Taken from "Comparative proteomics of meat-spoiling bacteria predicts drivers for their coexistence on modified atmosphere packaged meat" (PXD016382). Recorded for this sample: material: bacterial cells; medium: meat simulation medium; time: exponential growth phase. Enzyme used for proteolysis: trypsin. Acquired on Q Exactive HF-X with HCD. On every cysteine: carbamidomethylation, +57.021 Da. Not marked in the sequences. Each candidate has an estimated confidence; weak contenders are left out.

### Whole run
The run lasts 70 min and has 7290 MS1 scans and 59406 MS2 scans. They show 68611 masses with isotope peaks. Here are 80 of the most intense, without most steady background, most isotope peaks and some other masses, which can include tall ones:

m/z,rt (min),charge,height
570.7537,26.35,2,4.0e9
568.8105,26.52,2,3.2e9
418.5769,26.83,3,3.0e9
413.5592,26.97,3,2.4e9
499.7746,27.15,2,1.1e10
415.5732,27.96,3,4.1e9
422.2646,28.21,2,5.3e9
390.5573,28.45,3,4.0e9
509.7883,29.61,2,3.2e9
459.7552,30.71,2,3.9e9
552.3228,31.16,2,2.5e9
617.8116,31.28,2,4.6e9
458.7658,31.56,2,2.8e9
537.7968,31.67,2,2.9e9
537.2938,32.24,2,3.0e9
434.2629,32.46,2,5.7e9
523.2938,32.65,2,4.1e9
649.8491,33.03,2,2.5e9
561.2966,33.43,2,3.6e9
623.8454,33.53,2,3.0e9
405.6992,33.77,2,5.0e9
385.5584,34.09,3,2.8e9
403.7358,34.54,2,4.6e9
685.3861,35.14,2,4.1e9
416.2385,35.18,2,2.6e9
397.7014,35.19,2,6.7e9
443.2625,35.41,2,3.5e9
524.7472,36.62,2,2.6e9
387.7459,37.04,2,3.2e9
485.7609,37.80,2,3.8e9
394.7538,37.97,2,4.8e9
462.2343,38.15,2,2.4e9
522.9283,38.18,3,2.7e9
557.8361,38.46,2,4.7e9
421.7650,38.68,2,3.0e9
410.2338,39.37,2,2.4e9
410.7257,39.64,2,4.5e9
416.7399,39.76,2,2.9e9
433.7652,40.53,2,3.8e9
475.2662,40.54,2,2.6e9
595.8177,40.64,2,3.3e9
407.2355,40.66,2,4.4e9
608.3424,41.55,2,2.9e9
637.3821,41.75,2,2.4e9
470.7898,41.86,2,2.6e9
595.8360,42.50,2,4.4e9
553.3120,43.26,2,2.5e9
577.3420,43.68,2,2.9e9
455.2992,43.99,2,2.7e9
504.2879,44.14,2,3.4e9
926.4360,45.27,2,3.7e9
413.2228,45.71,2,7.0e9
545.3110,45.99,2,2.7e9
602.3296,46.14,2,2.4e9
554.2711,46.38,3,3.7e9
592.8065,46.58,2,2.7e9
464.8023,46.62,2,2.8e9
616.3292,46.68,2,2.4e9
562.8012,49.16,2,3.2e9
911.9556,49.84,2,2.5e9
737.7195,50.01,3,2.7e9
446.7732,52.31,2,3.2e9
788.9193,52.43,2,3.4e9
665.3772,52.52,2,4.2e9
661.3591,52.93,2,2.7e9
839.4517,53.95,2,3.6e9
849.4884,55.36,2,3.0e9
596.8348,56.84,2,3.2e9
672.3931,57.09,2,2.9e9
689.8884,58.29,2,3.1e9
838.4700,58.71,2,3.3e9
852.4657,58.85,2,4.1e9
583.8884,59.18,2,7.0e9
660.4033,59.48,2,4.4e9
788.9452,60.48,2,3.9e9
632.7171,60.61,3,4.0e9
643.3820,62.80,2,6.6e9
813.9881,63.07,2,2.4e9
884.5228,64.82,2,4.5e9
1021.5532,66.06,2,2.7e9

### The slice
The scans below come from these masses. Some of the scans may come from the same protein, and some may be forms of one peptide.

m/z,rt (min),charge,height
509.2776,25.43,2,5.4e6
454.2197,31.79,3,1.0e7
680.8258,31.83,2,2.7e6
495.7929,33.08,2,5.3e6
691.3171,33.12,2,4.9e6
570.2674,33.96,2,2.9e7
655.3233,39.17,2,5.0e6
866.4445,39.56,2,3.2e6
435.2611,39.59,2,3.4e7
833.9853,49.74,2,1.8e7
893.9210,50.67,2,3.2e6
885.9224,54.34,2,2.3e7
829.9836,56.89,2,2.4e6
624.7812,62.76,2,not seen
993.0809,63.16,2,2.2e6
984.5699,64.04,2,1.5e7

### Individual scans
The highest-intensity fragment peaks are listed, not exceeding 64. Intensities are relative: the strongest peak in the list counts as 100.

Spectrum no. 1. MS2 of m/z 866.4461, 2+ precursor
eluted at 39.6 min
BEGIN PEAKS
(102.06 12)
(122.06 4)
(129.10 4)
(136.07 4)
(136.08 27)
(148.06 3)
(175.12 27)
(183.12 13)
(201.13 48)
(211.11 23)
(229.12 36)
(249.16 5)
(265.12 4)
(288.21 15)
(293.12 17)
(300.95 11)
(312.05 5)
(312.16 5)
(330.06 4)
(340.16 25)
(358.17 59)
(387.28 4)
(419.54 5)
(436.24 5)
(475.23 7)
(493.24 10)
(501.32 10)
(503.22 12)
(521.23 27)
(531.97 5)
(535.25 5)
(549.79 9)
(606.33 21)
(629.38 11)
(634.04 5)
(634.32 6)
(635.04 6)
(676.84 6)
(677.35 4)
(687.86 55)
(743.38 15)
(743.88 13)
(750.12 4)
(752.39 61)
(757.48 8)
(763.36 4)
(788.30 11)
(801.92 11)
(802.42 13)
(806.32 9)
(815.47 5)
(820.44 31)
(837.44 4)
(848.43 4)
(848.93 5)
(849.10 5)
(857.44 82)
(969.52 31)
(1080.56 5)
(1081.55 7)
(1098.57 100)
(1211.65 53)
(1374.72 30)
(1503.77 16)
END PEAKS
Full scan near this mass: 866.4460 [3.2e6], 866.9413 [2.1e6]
Peaks accounted for:
- a1, 102.06
- Imm-Y, 136.08
- y1, 175.12
- a2, 201.13
- b2-H2O, 211.11
- b2, 229.12
- int EY-CO, 265.12
- y2, 288.21
- int EY, 293.12
- b3-H2O, 340.16
- b3, 358.17
- y3, 387.28
- a4, 493.24
- y4, 501.32
- b4-H2O, 503.22
- b4, 521.23
- int EYIE, 535.25
- y9^2, 549.79
- y10^2, 606.33
- y5, 629.38
- b5, 634.32
- y11^2, 687.86
- y12-H2O^2, 743.38
- y12-NH3^2, 743.88
- y12^2, 752.39
- y6, 757.48
- b6, 763.36
- y13^2, 801.92
- y13^2 13C, 802.42
- prec-H2O^2, 857.44
- y8, 969.52
- y9-H2O, 1080.56
- y9, 1098.57
- y10, 1211.65
- y11, 1374.72
- y12, 1503.77
Rank 1: EVEYIED(-h2o)DKQNVIR
Estimated confidence: 0.45
Alternative assignments: EVEYIEDD(-h2o)KQNVIR (prob. 0.45)
The peaks do not settle the modification site.
Source protein: Small ribosomal subunit protein uS8 (rpsH, A0A1D2LJB2)

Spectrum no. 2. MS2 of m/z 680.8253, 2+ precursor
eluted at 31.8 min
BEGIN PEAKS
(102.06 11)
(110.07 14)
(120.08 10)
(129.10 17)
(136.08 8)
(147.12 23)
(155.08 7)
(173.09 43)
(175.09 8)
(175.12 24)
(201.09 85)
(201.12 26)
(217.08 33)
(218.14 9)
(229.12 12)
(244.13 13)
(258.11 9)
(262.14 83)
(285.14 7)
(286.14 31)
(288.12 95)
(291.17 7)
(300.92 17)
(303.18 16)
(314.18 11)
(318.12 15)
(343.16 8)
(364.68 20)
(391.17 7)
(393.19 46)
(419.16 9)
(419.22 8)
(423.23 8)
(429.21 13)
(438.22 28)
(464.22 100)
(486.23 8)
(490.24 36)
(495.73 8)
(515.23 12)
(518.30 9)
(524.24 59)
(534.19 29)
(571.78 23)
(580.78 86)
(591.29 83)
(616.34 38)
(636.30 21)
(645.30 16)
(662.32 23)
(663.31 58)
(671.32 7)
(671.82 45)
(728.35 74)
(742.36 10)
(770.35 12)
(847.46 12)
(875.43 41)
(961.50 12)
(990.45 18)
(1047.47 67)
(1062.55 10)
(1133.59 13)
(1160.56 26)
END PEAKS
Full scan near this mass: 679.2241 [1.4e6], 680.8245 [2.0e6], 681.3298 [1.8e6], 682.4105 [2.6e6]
Peaks accounted for:
- Imm-E, 102.06
- Imm-H, 110.07
- Imm-F, 120.08
- a2, 173.09
- y1, 175.12
- b2, 201.09
- int FH, 285.14
- int IGD, 286.14
- b3, 314.18
- y6^2, 364.68
- y7-H2O^2, 429.21
- y7^2, 438.22
- b5, 486.23
- y4, 490.24
- y8^2, 495.73
- y9-H2O^2, 515.23
- y9^2, 524.24
- y10-H2O^2, 571.78
- y10^2, 580.78
- y5, 591.29
- y11-H2O^2, 636.30
- y11^2, 645.30
- prec-H2O^2, 671.82
- y6, 728.35
- a7, 742.36
- b7, 770.35
- y7, 875.43
- y8, 990.45
- y9, 1047.47
- y10, 1160.56
Rank 1: AEIGDFHTSNNR
Estimated confidence: 0.99
Source protein: Phage capsid protein (CNY62_08020, A0A1D2LL18)

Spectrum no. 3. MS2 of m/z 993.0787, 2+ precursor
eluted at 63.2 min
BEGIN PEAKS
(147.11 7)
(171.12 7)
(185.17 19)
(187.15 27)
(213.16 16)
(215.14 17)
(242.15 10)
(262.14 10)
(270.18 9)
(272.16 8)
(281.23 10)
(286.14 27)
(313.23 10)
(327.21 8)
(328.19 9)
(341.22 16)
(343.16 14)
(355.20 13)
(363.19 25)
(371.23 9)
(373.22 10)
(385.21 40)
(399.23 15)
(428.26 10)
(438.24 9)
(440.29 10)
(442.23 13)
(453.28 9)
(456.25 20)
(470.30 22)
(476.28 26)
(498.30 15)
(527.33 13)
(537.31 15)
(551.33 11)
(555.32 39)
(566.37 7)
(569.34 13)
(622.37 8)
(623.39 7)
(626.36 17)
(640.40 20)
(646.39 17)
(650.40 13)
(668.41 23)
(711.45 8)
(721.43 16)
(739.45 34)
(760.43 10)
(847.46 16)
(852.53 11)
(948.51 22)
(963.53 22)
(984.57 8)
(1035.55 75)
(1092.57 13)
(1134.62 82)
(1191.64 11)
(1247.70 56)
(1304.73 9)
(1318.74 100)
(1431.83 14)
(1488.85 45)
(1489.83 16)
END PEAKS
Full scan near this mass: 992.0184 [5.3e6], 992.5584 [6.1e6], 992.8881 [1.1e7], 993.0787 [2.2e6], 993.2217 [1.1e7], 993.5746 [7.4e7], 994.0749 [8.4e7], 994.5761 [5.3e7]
Peaks accounted for:
- y1, 147.11
- int GL, 171.12
- a2, 185.17
- int LT-CO, 187.15
- b2, 213.16
- int LT, 215.14
- int GIA, 242.15
- y2, 262.14
- b3, 327.21
- int GLGI, 341.22
- y3, 363.19
- int AIVS, 371.23
- y4, 476.28
- b6-NH3, 537.31
- y6, 646.39
- b7-NH3, 650.40
- b8-NH3, 721.43
- y7, 760.43
- y8, 847.46
- y9, 948.51
- prec-NH3^2, 984.57
- y10, 1035.55
- y11, 1134.62
- y12, 1247.70
- y13, 1318.74
- y14, 1431.83
- y15, 1488.85
Rank 1: VLNGLGIAIVSTSNGLLTDK
Estimated confidence: 0.99
Source protein: Small ribosomal subunit protein uS8 (rpsH, A0A1D2LJB2)

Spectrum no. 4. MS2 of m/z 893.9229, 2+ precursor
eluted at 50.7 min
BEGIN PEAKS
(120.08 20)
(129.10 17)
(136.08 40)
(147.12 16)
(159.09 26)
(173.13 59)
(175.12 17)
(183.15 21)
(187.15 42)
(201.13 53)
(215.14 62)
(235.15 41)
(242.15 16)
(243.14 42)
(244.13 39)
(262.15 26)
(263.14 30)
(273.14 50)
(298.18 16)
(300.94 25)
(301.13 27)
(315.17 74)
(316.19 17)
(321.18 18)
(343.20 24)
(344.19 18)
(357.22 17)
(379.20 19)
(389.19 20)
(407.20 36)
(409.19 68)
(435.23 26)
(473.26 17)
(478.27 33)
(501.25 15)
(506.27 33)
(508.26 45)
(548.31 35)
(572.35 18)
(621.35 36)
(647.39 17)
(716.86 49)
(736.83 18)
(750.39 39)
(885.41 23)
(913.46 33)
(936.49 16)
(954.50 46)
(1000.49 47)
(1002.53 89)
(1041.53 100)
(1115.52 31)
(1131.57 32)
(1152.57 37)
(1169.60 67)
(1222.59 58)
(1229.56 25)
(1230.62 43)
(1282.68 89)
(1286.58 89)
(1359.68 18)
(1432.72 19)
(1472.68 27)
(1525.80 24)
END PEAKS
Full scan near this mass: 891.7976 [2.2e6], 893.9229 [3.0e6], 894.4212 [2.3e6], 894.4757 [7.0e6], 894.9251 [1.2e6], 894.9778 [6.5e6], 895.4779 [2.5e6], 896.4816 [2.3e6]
Peaks accounted for:
- Imm-Y, 136.08
- Imm-W, 159.09
- a2, 173.13
- y1, 175.12
- b2, 201.13
- y2, 262.15
- b3, 315.17
- y3, 409.19
- a4, 473.26
- b4, 501.25
- y4, 508.26
- y5, 621.35
- y12^2, 736.83
- y6, 750.39
- prec-NH3^2, 885.41
- y7, 913.46
- y8-CH4SO, 936.49
- y8, 1000.49
- y9, 1115.52
- y11-CH4SO, 1222.59
- y10, 1229.56
- y11, 1286.58
- y12, 1472.68
Rank 1: SLNWGNDSYELVM(ox)SR
Estimated confidence: 0.99
Source protein: Transcriptional repressor (yerC, A0A1D2LXI4)
Further peaks fit a co-eluting peptide: VYSGVLQSGSYVLNSSK, charge 2, m/z 894.47; its peaks: y1 147.12, b2 263.14, y3 321.18, b4 407.20, y4 435.23, b5 506.27, y5 548.31, y9 954.50, y10 1041.53, y11 1169.60, y12 1282.68, y15 1525.80

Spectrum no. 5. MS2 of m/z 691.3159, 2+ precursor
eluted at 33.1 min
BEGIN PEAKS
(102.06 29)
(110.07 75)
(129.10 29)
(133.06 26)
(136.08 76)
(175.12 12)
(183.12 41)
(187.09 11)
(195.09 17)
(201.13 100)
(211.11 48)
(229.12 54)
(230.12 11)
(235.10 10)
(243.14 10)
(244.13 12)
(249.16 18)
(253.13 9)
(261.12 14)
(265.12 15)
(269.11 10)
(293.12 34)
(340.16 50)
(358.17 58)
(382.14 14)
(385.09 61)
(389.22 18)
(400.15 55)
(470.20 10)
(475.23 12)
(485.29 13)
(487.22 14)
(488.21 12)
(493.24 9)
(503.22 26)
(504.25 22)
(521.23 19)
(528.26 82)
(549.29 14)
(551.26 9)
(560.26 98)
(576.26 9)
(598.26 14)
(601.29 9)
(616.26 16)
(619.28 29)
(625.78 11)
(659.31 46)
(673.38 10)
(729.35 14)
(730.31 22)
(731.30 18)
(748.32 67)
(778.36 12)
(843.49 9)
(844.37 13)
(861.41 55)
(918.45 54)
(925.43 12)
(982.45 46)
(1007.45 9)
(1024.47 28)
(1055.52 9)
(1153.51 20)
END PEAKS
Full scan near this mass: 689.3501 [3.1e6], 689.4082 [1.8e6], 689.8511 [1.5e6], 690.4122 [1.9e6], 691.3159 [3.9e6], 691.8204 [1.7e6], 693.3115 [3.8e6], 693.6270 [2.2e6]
Peaks accounted for:
- a1, 102.06
- y1, 133.06
- Imm-Y, 136.08
- a2, 201.13
- b2-H2O, 211.11
- b2, 229.12
- int IE, 243.14
- int DK, 244.13
- y2, 261.12
- int EY-CO, 265.12
- int EY, 293.12
- b3-H2O, 340.16
- b3, 358.17
- y3, 389.22
- y4-NH3, 487.22
- int EDDK, 488.21
- a4, 493.24
- b4-H2O, 503.22
- y4, 504.25
- b4, 521.23
- y5, 619.28
- y6-H2O, 730.31
- y6-NH3, 731.30
- y6, 748.32
- y7, 861.41
- y8-NH3, 1007.45
- y8, 1024.47
- y9, 1153.51
Rank 1: EVEYIEDDKQN
Estimated confidence: 0.99
Source protein: Small ribosomal subunit protein uS8 (rpsH, A0A1D2LJB2)

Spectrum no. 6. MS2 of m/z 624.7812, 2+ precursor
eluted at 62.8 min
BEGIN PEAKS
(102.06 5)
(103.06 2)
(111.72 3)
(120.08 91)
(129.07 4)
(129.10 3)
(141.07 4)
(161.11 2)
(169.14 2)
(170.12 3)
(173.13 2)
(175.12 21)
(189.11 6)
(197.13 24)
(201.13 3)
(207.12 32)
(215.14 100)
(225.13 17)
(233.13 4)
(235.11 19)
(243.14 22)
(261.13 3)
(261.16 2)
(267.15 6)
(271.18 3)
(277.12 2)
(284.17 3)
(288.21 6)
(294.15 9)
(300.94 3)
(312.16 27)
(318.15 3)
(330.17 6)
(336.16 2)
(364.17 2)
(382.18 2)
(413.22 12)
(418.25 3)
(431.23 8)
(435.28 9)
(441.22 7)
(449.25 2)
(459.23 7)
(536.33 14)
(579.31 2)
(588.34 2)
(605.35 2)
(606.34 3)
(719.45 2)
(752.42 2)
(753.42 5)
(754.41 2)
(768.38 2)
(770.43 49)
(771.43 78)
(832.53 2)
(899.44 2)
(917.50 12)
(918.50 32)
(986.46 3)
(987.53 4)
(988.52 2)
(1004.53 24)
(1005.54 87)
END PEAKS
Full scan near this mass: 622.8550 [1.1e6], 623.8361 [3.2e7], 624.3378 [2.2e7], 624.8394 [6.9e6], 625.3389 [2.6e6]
Peaks accounted for:
- Imm-F, 120.08
- y1, 175.12
- a2, 235.11
- y3-NH3, 418.25
- y3, 435.28
- y6, 768.38
- y8, 986.46
Rank 1: DFAM(ox)MDSLFR
Estimated confidence: 0.70
Alternative assignments: DFAMM(ox)DSLFR (prob. 0.15); none of these (prob. 0.15)
The peaks do not settle the modification site.
Source protein: DNA primase (CNY62_02555, A0A291BW09)

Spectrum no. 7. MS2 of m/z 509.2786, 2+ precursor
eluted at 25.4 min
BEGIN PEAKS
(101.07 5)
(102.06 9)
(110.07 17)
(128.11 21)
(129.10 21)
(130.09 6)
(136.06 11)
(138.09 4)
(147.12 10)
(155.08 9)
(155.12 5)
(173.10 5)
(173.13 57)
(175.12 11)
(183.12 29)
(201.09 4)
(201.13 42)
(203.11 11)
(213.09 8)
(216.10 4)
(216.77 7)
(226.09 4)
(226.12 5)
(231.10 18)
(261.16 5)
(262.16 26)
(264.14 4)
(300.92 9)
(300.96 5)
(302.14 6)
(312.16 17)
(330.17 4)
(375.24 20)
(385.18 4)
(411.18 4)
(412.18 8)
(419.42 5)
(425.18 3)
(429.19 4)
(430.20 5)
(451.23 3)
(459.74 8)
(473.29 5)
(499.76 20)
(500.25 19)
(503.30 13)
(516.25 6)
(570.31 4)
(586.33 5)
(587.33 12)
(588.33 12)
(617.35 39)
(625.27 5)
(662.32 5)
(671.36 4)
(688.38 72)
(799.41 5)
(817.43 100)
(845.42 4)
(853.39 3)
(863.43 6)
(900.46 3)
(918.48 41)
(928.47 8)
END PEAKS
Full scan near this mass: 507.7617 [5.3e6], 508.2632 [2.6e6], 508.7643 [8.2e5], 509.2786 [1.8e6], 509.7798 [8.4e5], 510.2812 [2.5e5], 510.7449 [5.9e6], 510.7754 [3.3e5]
Peaks accounted for:
- Imm-Q, 101.07
- Imm-E, 102.06
- int EA-CO, 173.10
- a2, 173.13
- y1, 175.12
- b2-H2O, 183.12
- int EA, 201.09
- b2, 201.13
- int TE-CO, 203.11
- int TE-H2O, 213.09
- int TE, 231.10
- y2, 262.16
- int TEA, 302.14
- b3-H2O, 312.16
- b3, 330.17
- y3, 375.24
- y8-NH3^2, 451.23
- y8^2, 459.74
- y4, 503.30
- y5, 617.35
- y6-NH3, 671.36
- y6, 688.38
- y7-H2O, 799.41
- y7, 817.43
- y8-H2O, 900.46
- y8, 918.48
Rank 1: VTEANQISR
Estimated confidence: 0.99
Source protein: Threonine/serine exporter-like N-terminal domain-containing protein (BTBSAS_10229, A0A2X0PWQ6)

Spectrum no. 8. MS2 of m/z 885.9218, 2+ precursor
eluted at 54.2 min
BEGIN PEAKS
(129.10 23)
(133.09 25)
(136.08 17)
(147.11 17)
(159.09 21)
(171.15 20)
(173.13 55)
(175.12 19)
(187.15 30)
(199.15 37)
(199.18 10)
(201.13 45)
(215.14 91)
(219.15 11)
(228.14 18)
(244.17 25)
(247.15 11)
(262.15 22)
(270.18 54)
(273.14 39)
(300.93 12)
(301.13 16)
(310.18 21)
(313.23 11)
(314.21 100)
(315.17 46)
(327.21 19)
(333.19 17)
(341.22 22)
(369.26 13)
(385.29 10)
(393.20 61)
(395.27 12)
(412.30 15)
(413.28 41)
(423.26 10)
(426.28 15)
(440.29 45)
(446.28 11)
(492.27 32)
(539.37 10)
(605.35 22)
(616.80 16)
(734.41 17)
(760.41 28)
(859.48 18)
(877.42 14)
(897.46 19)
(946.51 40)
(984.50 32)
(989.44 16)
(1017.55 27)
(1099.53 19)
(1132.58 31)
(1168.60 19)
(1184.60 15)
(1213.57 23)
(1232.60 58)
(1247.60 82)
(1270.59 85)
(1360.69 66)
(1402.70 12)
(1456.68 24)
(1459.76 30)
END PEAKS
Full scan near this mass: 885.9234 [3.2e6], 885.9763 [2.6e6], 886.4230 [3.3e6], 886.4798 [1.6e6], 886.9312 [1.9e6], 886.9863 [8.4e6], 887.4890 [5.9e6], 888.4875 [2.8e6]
Against scan 4, this peptide measures about 16.00 Da lighter. Recurring here: that scan's b2, b3, y1 and y2. Shifted by that mass: that scan's y3 to 393.20, y4 to 492.27, y5 to 605.35, y7 to 897.46, y8 to 984.50.
Peaks accounted for:
- Imm-Y, 136.08
- Imm-W, 159.09
- a2, 173.13
- y1, 175.12
- b2, 201.13
- y2, 262.15
- b3, 315.17
- y3, 393.20
- y4, 492.27
- y5, 605.35
- prec-NH3^2, 877.42
- y7, 897.46
- y8, 984.50
- y9, 1099.53
- y10, 1213.57
- y11, 1270.59
- y12, 1456.68
Rank 1: SLNWGNDSYELVMSR
Estimated confidence: 0.99
Source protein: Transcriptional repressor (yerC, A0A1D2LXI4)

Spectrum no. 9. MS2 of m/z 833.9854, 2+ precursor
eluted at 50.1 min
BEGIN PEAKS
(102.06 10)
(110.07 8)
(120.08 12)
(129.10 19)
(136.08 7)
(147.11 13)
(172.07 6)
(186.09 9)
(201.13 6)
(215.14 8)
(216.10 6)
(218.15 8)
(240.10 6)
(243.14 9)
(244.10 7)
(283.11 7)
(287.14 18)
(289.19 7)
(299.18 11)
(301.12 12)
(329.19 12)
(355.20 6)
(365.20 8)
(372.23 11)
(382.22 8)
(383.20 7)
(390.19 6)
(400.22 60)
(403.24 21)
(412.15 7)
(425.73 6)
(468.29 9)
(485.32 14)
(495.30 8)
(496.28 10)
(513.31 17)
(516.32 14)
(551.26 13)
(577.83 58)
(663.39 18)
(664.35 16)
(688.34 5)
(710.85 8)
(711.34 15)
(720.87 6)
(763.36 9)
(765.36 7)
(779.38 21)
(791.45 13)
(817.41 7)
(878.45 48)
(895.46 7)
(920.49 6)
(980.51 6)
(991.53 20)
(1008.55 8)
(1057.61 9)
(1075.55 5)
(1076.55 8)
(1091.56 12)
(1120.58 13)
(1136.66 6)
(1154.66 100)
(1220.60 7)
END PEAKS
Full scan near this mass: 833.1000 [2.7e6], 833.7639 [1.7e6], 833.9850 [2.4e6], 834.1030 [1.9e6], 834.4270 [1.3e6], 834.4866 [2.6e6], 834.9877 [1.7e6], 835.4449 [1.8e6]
Peaks accounted for:
- y1-H2O, 129.10
- y1, 147.11
- b2, 215.14
- int TNA, 287.14
- int NAL, 299.18
- b3, 329.19
- a4, 372.23
- b4-H2O, 382.22
- b4-NH3, 383.20
- b4, 400.22
- a5, 485.32
- b5-H2O, 495.30
- b5-NH3, 496.28
- b5, 513.31
- y12^2, 577.83
- y11, 1057.61
- y12-H2O, 1136.66
- y12, 1154.66
Rank 1: LTNALPPGATATDLALK
Estimated confidence: 0.90
Source protein: Aconitate hydratase (acnA, A0A1D2K4S7)

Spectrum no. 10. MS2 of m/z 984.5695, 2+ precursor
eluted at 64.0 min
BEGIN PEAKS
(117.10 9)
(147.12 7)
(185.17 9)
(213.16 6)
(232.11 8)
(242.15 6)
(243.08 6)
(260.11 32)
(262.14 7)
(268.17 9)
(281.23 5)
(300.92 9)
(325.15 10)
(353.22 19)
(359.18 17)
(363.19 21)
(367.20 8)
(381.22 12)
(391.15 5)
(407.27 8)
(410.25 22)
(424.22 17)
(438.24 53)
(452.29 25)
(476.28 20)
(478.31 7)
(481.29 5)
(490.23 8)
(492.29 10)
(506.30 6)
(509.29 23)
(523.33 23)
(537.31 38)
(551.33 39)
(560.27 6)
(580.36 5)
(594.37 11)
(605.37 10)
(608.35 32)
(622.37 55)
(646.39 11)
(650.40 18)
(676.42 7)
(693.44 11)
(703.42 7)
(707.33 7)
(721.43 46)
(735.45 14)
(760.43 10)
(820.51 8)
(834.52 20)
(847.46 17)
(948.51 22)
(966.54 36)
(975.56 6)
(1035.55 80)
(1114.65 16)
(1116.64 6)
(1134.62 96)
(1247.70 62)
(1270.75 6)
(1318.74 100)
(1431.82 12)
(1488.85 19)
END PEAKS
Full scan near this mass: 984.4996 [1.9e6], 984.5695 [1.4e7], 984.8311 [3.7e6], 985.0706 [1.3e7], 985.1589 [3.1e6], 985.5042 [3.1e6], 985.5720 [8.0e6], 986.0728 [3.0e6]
Against scan 3, this peptide measures about 17.02 Da lighter. The peaks in common include scan 3's y8, y9, y10, y11, y12, y13, y14 and y15.
Peaks accounted for:
- y1, 147.12
- a2, 185.17
- b2, 213.16
- int GIA, 242.15
- y2, 262.14
- int N(-nh3)GLG, 325.15
- y3, 363.19
- b4, 367.20
- int LN(-nh3)GL, 381.22
- y4, 476.28
- b6, 537.31
- y6, 646.39
- b7, 650.40
- a8, 693.44
- b8-H2O, 703.42
- b8, 721.43
- y7, 760.43
- b9, 834.52
- y8, 847.46
- y9, 948.51
- prec-H2O^2, 975.56
- y10, 1035.55
- y11, 1134.62
- y12, 1247.70
- y13, 1318.74
- y14, 1431.82
- y15, 1488.85
Rank 1: VLN(-nh3)GLGIAIVSTSNGLLTDK
Estimated confidence: 0.70
Alternative assignments: none of these (prob. 0.30)
Source protein: Small ribosomal subunit protein uS8 (rpsH, A0A1D2LJB2), if the peptide is right

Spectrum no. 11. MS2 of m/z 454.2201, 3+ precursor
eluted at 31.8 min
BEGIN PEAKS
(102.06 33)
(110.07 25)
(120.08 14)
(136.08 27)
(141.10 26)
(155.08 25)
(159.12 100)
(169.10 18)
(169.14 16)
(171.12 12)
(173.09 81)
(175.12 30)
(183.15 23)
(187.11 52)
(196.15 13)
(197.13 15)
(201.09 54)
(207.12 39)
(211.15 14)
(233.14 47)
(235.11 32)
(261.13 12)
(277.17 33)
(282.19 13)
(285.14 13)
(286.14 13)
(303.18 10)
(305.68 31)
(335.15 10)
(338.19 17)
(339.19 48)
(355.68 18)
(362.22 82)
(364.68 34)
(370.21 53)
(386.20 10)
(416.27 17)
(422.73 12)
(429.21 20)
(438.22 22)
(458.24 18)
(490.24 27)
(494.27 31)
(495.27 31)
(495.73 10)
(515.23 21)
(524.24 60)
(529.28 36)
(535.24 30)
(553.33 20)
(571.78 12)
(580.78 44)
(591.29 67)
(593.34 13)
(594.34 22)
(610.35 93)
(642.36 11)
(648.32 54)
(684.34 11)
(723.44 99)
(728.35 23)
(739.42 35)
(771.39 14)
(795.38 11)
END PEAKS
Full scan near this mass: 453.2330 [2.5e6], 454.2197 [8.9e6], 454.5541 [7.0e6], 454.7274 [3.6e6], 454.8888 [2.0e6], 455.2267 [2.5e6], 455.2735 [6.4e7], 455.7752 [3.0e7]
The same neutral mass as scan 2, at another charge and at about the same time. The peaks in common include that scan's y4, y5, y6, y6^2, y7^2, y8^2, y9^2 and y10^2.
Peaks accounted for:
- Imm-E, 102.06
- Imm-H, 110.07
- Imm-F, 120.08
- a2, 173.09
- y1, 175.12
- b2, 201.09
- int IGD, 286.14
- y6-H2O^2, 355.68
- y6^2, 364.68
- y7-H2O^2, 429.21
- y7^2, 438.22
- y4, 490.24
- y8^2, 495.73
- y9-H2O^2, 515.23
- y9^2, 524.24
- y10-H2O^2, 571.78
- y10^2, 580.78
- y5, 591.29
- y6, 728.35
Rank 1: AEIGDFHTSNNR
Estimated confidence: 0.99
Source protein: Phage capsid protein (CNY62_08020, A0A1D2LL18)

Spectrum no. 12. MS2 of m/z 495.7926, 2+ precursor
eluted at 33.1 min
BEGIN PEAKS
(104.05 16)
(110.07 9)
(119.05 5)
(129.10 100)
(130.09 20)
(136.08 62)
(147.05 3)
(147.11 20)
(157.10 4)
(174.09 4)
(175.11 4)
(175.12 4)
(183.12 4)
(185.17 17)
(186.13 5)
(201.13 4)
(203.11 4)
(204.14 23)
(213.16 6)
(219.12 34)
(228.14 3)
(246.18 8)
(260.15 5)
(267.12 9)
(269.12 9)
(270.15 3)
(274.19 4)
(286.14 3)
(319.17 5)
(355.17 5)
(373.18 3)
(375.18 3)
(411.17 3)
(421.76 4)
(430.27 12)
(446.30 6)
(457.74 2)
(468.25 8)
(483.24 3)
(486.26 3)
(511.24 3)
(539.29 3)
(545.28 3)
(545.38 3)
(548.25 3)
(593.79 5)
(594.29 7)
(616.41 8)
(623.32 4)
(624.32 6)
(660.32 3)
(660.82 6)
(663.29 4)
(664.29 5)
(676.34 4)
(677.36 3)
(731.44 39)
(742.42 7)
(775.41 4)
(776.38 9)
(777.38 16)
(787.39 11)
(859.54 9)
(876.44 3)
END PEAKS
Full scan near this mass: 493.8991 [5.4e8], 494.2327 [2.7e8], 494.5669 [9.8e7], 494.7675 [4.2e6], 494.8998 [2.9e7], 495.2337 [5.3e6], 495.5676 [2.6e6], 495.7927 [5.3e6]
Peaks accounted for:
- Imm-M, 104.05
- y1-H2O, 129.10
- y1-NH3, 130.09
- y1, 147.11
- y2, 246.18
- b2, 260.15
- int DAV, 286.14
- int DAVS, 373.18
- b3, 375.18
- y8-NH3^2, 421.76
- y8^2, 430.27
- y4, 446.30
- b5, 545.28
- y5, 545.38
- y6, 616.41
- y7, 731.44
- y8, 859.54
Rank 1: MKDAVSIVK
Estimated confidence: 0.99
Source protein: Transport permease protein (tagG, A0A2X0R2S0)

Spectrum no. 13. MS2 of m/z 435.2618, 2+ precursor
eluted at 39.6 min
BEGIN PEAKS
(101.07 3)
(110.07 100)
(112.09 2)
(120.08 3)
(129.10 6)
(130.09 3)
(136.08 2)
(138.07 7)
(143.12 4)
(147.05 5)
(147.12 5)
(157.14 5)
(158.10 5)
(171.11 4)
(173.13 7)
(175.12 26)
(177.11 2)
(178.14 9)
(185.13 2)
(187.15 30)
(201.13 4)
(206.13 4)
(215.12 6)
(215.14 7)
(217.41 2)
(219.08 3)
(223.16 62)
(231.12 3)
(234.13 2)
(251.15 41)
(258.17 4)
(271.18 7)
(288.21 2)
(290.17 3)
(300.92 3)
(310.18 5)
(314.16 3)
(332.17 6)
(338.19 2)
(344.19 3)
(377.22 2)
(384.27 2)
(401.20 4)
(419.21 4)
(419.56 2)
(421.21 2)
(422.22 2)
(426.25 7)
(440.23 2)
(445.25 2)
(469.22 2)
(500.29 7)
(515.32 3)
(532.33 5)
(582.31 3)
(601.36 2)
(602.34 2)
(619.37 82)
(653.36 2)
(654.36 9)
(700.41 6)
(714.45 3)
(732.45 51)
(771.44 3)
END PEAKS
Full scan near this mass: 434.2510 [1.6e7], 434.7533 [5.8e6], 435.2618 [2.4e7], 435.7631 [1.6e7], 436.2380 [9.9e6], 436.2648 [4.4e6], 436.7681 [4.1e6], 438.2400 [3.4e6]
Peaks accounted for:
- Imm-H, 110.07
- Imm-R-NH3, 112.09
- y1-NH3, 158.10
- int LS-CO, 173.13
- y1, 175.12
- int LS, 201.13
- int SM, 219.08
- a2, 223.16
- b2, 251.15
- y2-NH3, 271.18
- y2, 288.21
- int LSM-H2O, 314.16
- int LSM, 332.17
- b3, 338.19
- y3-NH3, 384.27
- prec-H2O^2, 426.25
- int LSMI, 445.25
- y4, 532.33
- b5, 582.31
- y5-H2O, 601.36
- y5-NH3, 602.34
- y5, 619.37
- y6-H2O, 714.45
- y6, 732.45
Rank 1: HLSMILR
Estimated confidence: 0.99
Source protein: Transport permease protein (tagG, A0A2X0R2S0)

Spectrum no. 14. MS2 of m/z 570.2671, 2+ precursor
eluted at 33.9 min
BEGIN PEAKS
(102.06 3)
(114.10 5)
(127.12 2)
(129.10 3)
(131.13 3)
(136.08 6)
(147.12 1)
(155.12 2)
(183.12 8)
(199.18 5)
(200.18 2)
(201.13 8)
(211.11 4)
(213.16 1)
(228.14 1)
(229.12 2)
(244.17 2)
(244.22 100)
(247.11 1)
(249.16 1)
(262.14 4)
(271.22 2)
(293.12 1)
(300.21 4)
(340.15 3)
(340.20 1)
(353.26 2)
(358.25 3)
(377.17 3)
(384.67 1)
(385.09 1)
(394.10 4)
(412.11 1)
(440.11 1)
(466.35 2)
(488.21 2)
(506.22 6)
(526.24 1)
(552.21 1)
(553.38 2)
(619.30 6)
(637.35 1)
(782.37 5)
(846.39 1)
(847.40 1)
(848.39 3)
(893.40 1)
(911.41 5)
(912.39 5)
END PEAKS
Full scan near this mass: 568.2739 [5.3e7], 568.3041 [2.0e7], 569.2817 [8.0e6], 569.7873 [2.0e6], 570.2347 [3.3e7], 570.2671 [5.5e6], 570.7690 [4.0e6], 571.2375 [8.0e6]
Relative to scan 5, this peptide measures about 242.10 Da lighter. Recurring here: scan 5's b2. Moved by the same mass: that scan's y4 to 262.14 (y2 here), y5 to 377.17 (y3 here), y6 to 506.22 (y4 here), y7 to 619.30 (y5 here), y8 to 782.37 (y6 here).
Peaks accounted for:
- a1, 102.06
- y1-H2O, 129.10
- Imm-Y, 136.08
- y1, 147.12
- a2, 201.13
- b2-H2O, 211.11
- b2, 229.12
- y2, 262.14
- b3-H2O, 340.15
- y3, 377.17
- y4-H2O, 488.21
- y4, 506.22
- y5, 619.30
- y6, 782.37
- y7-H2O, 893.40
- y7, 911.41
Rank 1: EVEYIEDDK
Estimated confidence: 0.99
Source protein: Small ribosomal subunit protein uS8 (rpsH, A0A1D2LJB2)

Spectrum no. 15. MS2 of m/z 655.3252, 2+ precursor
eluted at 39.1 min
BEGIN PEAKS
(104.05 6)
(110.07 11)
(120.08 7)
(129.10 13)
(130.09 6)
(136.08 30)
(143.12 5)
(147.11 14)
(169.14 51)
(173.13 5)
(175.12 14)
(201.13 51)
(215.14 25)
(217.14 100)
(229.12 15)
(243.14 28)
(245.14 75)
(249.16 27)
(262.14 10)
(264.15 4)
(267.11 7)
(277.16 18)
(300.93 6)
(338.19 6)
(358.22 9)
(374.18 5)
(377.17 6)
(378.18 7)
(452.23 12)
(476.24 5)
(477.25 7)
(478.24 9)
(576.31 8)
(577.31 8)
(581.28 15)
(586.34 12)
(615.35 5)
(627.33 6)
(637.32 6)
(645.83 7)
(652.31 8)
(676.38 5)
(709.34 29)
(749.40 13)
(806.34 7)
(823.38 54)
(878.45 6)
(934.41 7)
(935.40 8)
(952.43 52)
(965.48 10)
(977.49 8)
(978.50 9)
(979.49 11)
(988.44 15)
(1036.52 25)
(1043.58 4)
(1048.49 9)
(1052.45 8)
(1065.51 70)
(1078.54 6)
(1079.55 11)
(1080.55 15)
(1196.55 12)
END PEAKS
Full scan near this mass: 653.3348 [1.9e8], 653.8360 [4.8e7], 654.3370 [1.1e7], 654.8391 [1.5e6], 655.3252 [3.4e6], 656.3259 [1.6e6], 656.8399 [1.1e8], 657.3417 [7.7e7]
Peaks accounted for:
- Imm-M, 104.05
- Imm-Y, 136.08
- y1, 175.12
- int LE-CO, 215.14
- a2, 217.14
- int LE, 243.14
- b2, 245.14
- y2, 338.19
- b3, 358.22
- int MLE, 374.18
- y3, 452.23
- y4, 581.28
- y5, 652.31
- y6, 709.34
- y7, 823.38
- y8-H2O, 934.41
- y8-NH3, 935.40
- y8, 952.43
- y9-NH3, 1048.49
- y9, 1065.51
- y10, 1196.55
Rank 1: IMLENGAENYR
Estimated confidence: 0.99
Source protein: Threonine/serine exporter-like N-terminal domain-containing protein (BTBSAS_10229, A0A2X0PWQ6)

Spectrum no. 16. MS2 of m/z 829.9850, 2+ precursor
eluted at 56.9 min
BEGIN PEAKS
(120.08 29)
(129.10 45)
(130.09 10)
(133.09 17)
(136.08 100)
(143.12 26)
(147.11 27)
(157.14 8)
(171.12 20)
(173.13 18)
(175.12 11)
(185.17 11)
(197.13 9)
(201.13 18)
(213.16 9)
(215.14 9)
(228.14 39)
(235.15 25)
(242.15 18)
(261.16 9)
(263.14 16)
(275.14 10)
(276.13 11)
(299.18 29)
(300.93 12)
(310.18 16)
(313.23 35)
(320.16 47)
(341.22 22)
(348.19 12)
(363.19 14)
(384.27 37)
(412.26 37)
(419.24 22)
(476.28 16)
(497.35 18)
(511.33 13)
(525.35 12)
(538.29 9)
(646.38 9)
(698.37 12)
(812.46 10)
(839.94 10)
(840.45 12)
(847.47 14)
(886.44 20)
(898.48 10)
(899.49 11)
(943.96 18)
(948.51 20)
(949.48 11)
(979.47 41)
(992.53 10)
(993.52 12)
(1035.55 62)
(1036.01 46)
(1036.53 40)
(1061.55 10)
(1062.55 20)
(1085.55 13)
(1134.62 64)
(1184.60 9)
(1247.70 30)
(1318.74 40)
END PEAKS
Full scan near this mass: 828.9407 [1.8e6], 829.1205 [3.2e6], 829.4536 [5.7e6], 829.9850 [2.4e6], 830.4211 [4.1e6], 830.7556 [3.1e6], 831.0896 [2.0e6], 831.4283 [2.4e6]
Compared with scan 3, the neutral mass is about 326.19 Da lighter. Recurring here: scan 3's y4, y6, y8, y9, y10, y11, y12 and y13.
Peaks accounted for:
- y1-H2O, 129.10
- y1-NH3, 130.09
- a2, 143.12
- y1, 147.11
- b2, 171.12
- b3, 228.14
- int GIA, 242.15
- a4, 313.23
- b4, 341.22
- y3, 363.19
- a5, 384.27
- b5, 412.26
- y4, 476.28
- a6, 497.35
- b6, 525.35
- y6, 646.38
- y8, 847.47
- y9, 948.51
- y10, 1035.55
- y11, 1134.62
- y12, 1247.70
- y13, 1318.74
Rank 1: GLGIAIVSTSNGLLTDK
Estimated confidence: 0.99
Source protein: Small ribosomal subunit protein uS8 (rpsH, A0A1D2LJB2)

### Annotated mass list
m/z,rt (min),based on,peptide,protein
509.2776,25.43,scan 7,VTEANQISR,Threonine/serine exporter-like N-terminal domain-containing protein (A0A2X0PWQ6)
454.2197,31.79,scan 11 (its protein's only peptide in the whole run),AEIGDFHTSNNR,Phage capsid protein (A0A1D2LL18) (rests on one peptide)
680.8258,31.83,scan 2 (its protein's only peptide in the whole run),AEIGDFHTSNNR,Phage capsid protein (A0A1D2LL18) (rests on one peptide)
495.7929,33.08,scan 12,MKDAVSIVK,tagG
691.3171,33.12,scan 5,EVEYIEDDKQN,rpsH
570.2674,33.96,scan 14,EVEYIEDDK,rpsH
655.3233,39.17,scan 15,IMLENGAENYR,Threonine/serine exporter-like N-terminal domain-containing protein (A0A2X0PWQ6)
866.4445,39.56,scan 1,EVEYIED(-h2o)DKQNVIR (site uncertain),rpsH
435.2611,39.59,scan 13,HLSMILR,tagG
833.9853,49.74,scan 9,LTNALPPGATATDLALK,acnA
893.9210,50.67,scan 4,SLNWGNDSYELVM(ox)SR,yerC
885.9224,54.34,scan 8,SLNWGNDSYELVMSR,yerC
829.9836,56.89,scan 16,GLGIAIVSTSNGLLTDK,rpsH
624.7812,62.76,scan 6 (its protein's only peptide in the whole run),DFAM(ox)MDSLFR (site uncertain),DNA primase (A0A291BW09) (rests on one peptide)
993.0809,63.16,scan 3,VLNGLGIAIVSTSNGLLTDK,rpsH
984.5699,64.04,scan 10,VLN(-nh3)GLGIAIVSTSNGLLTDK (uncertain),"rpsH, if the peptide is right"

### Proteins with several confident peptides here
- Scans 1, 3, 5, 14 and 16: 5 peptides of Small ribosomal subunit protein uS8 (rpsH, A0A1D2LJB2). These scans cover residues 48-61 and 97-116 of its 132 residues. Scan 10 may belong here too.
- Scans 7 and 15: 2 peptides of Threonine/serine exporter-like N-terminal domain-containing protein (BTBSAS_10229, A0A2X0PWQ6). These scans cover residues 18-28 and 80-88 of its 251 residues.
- Scans 12 and 13: 2 peptides of Transport permease protein (tagG, A0A2X0R2S0). These scans cover residues 1-9 and 14-20 of its 268 residues.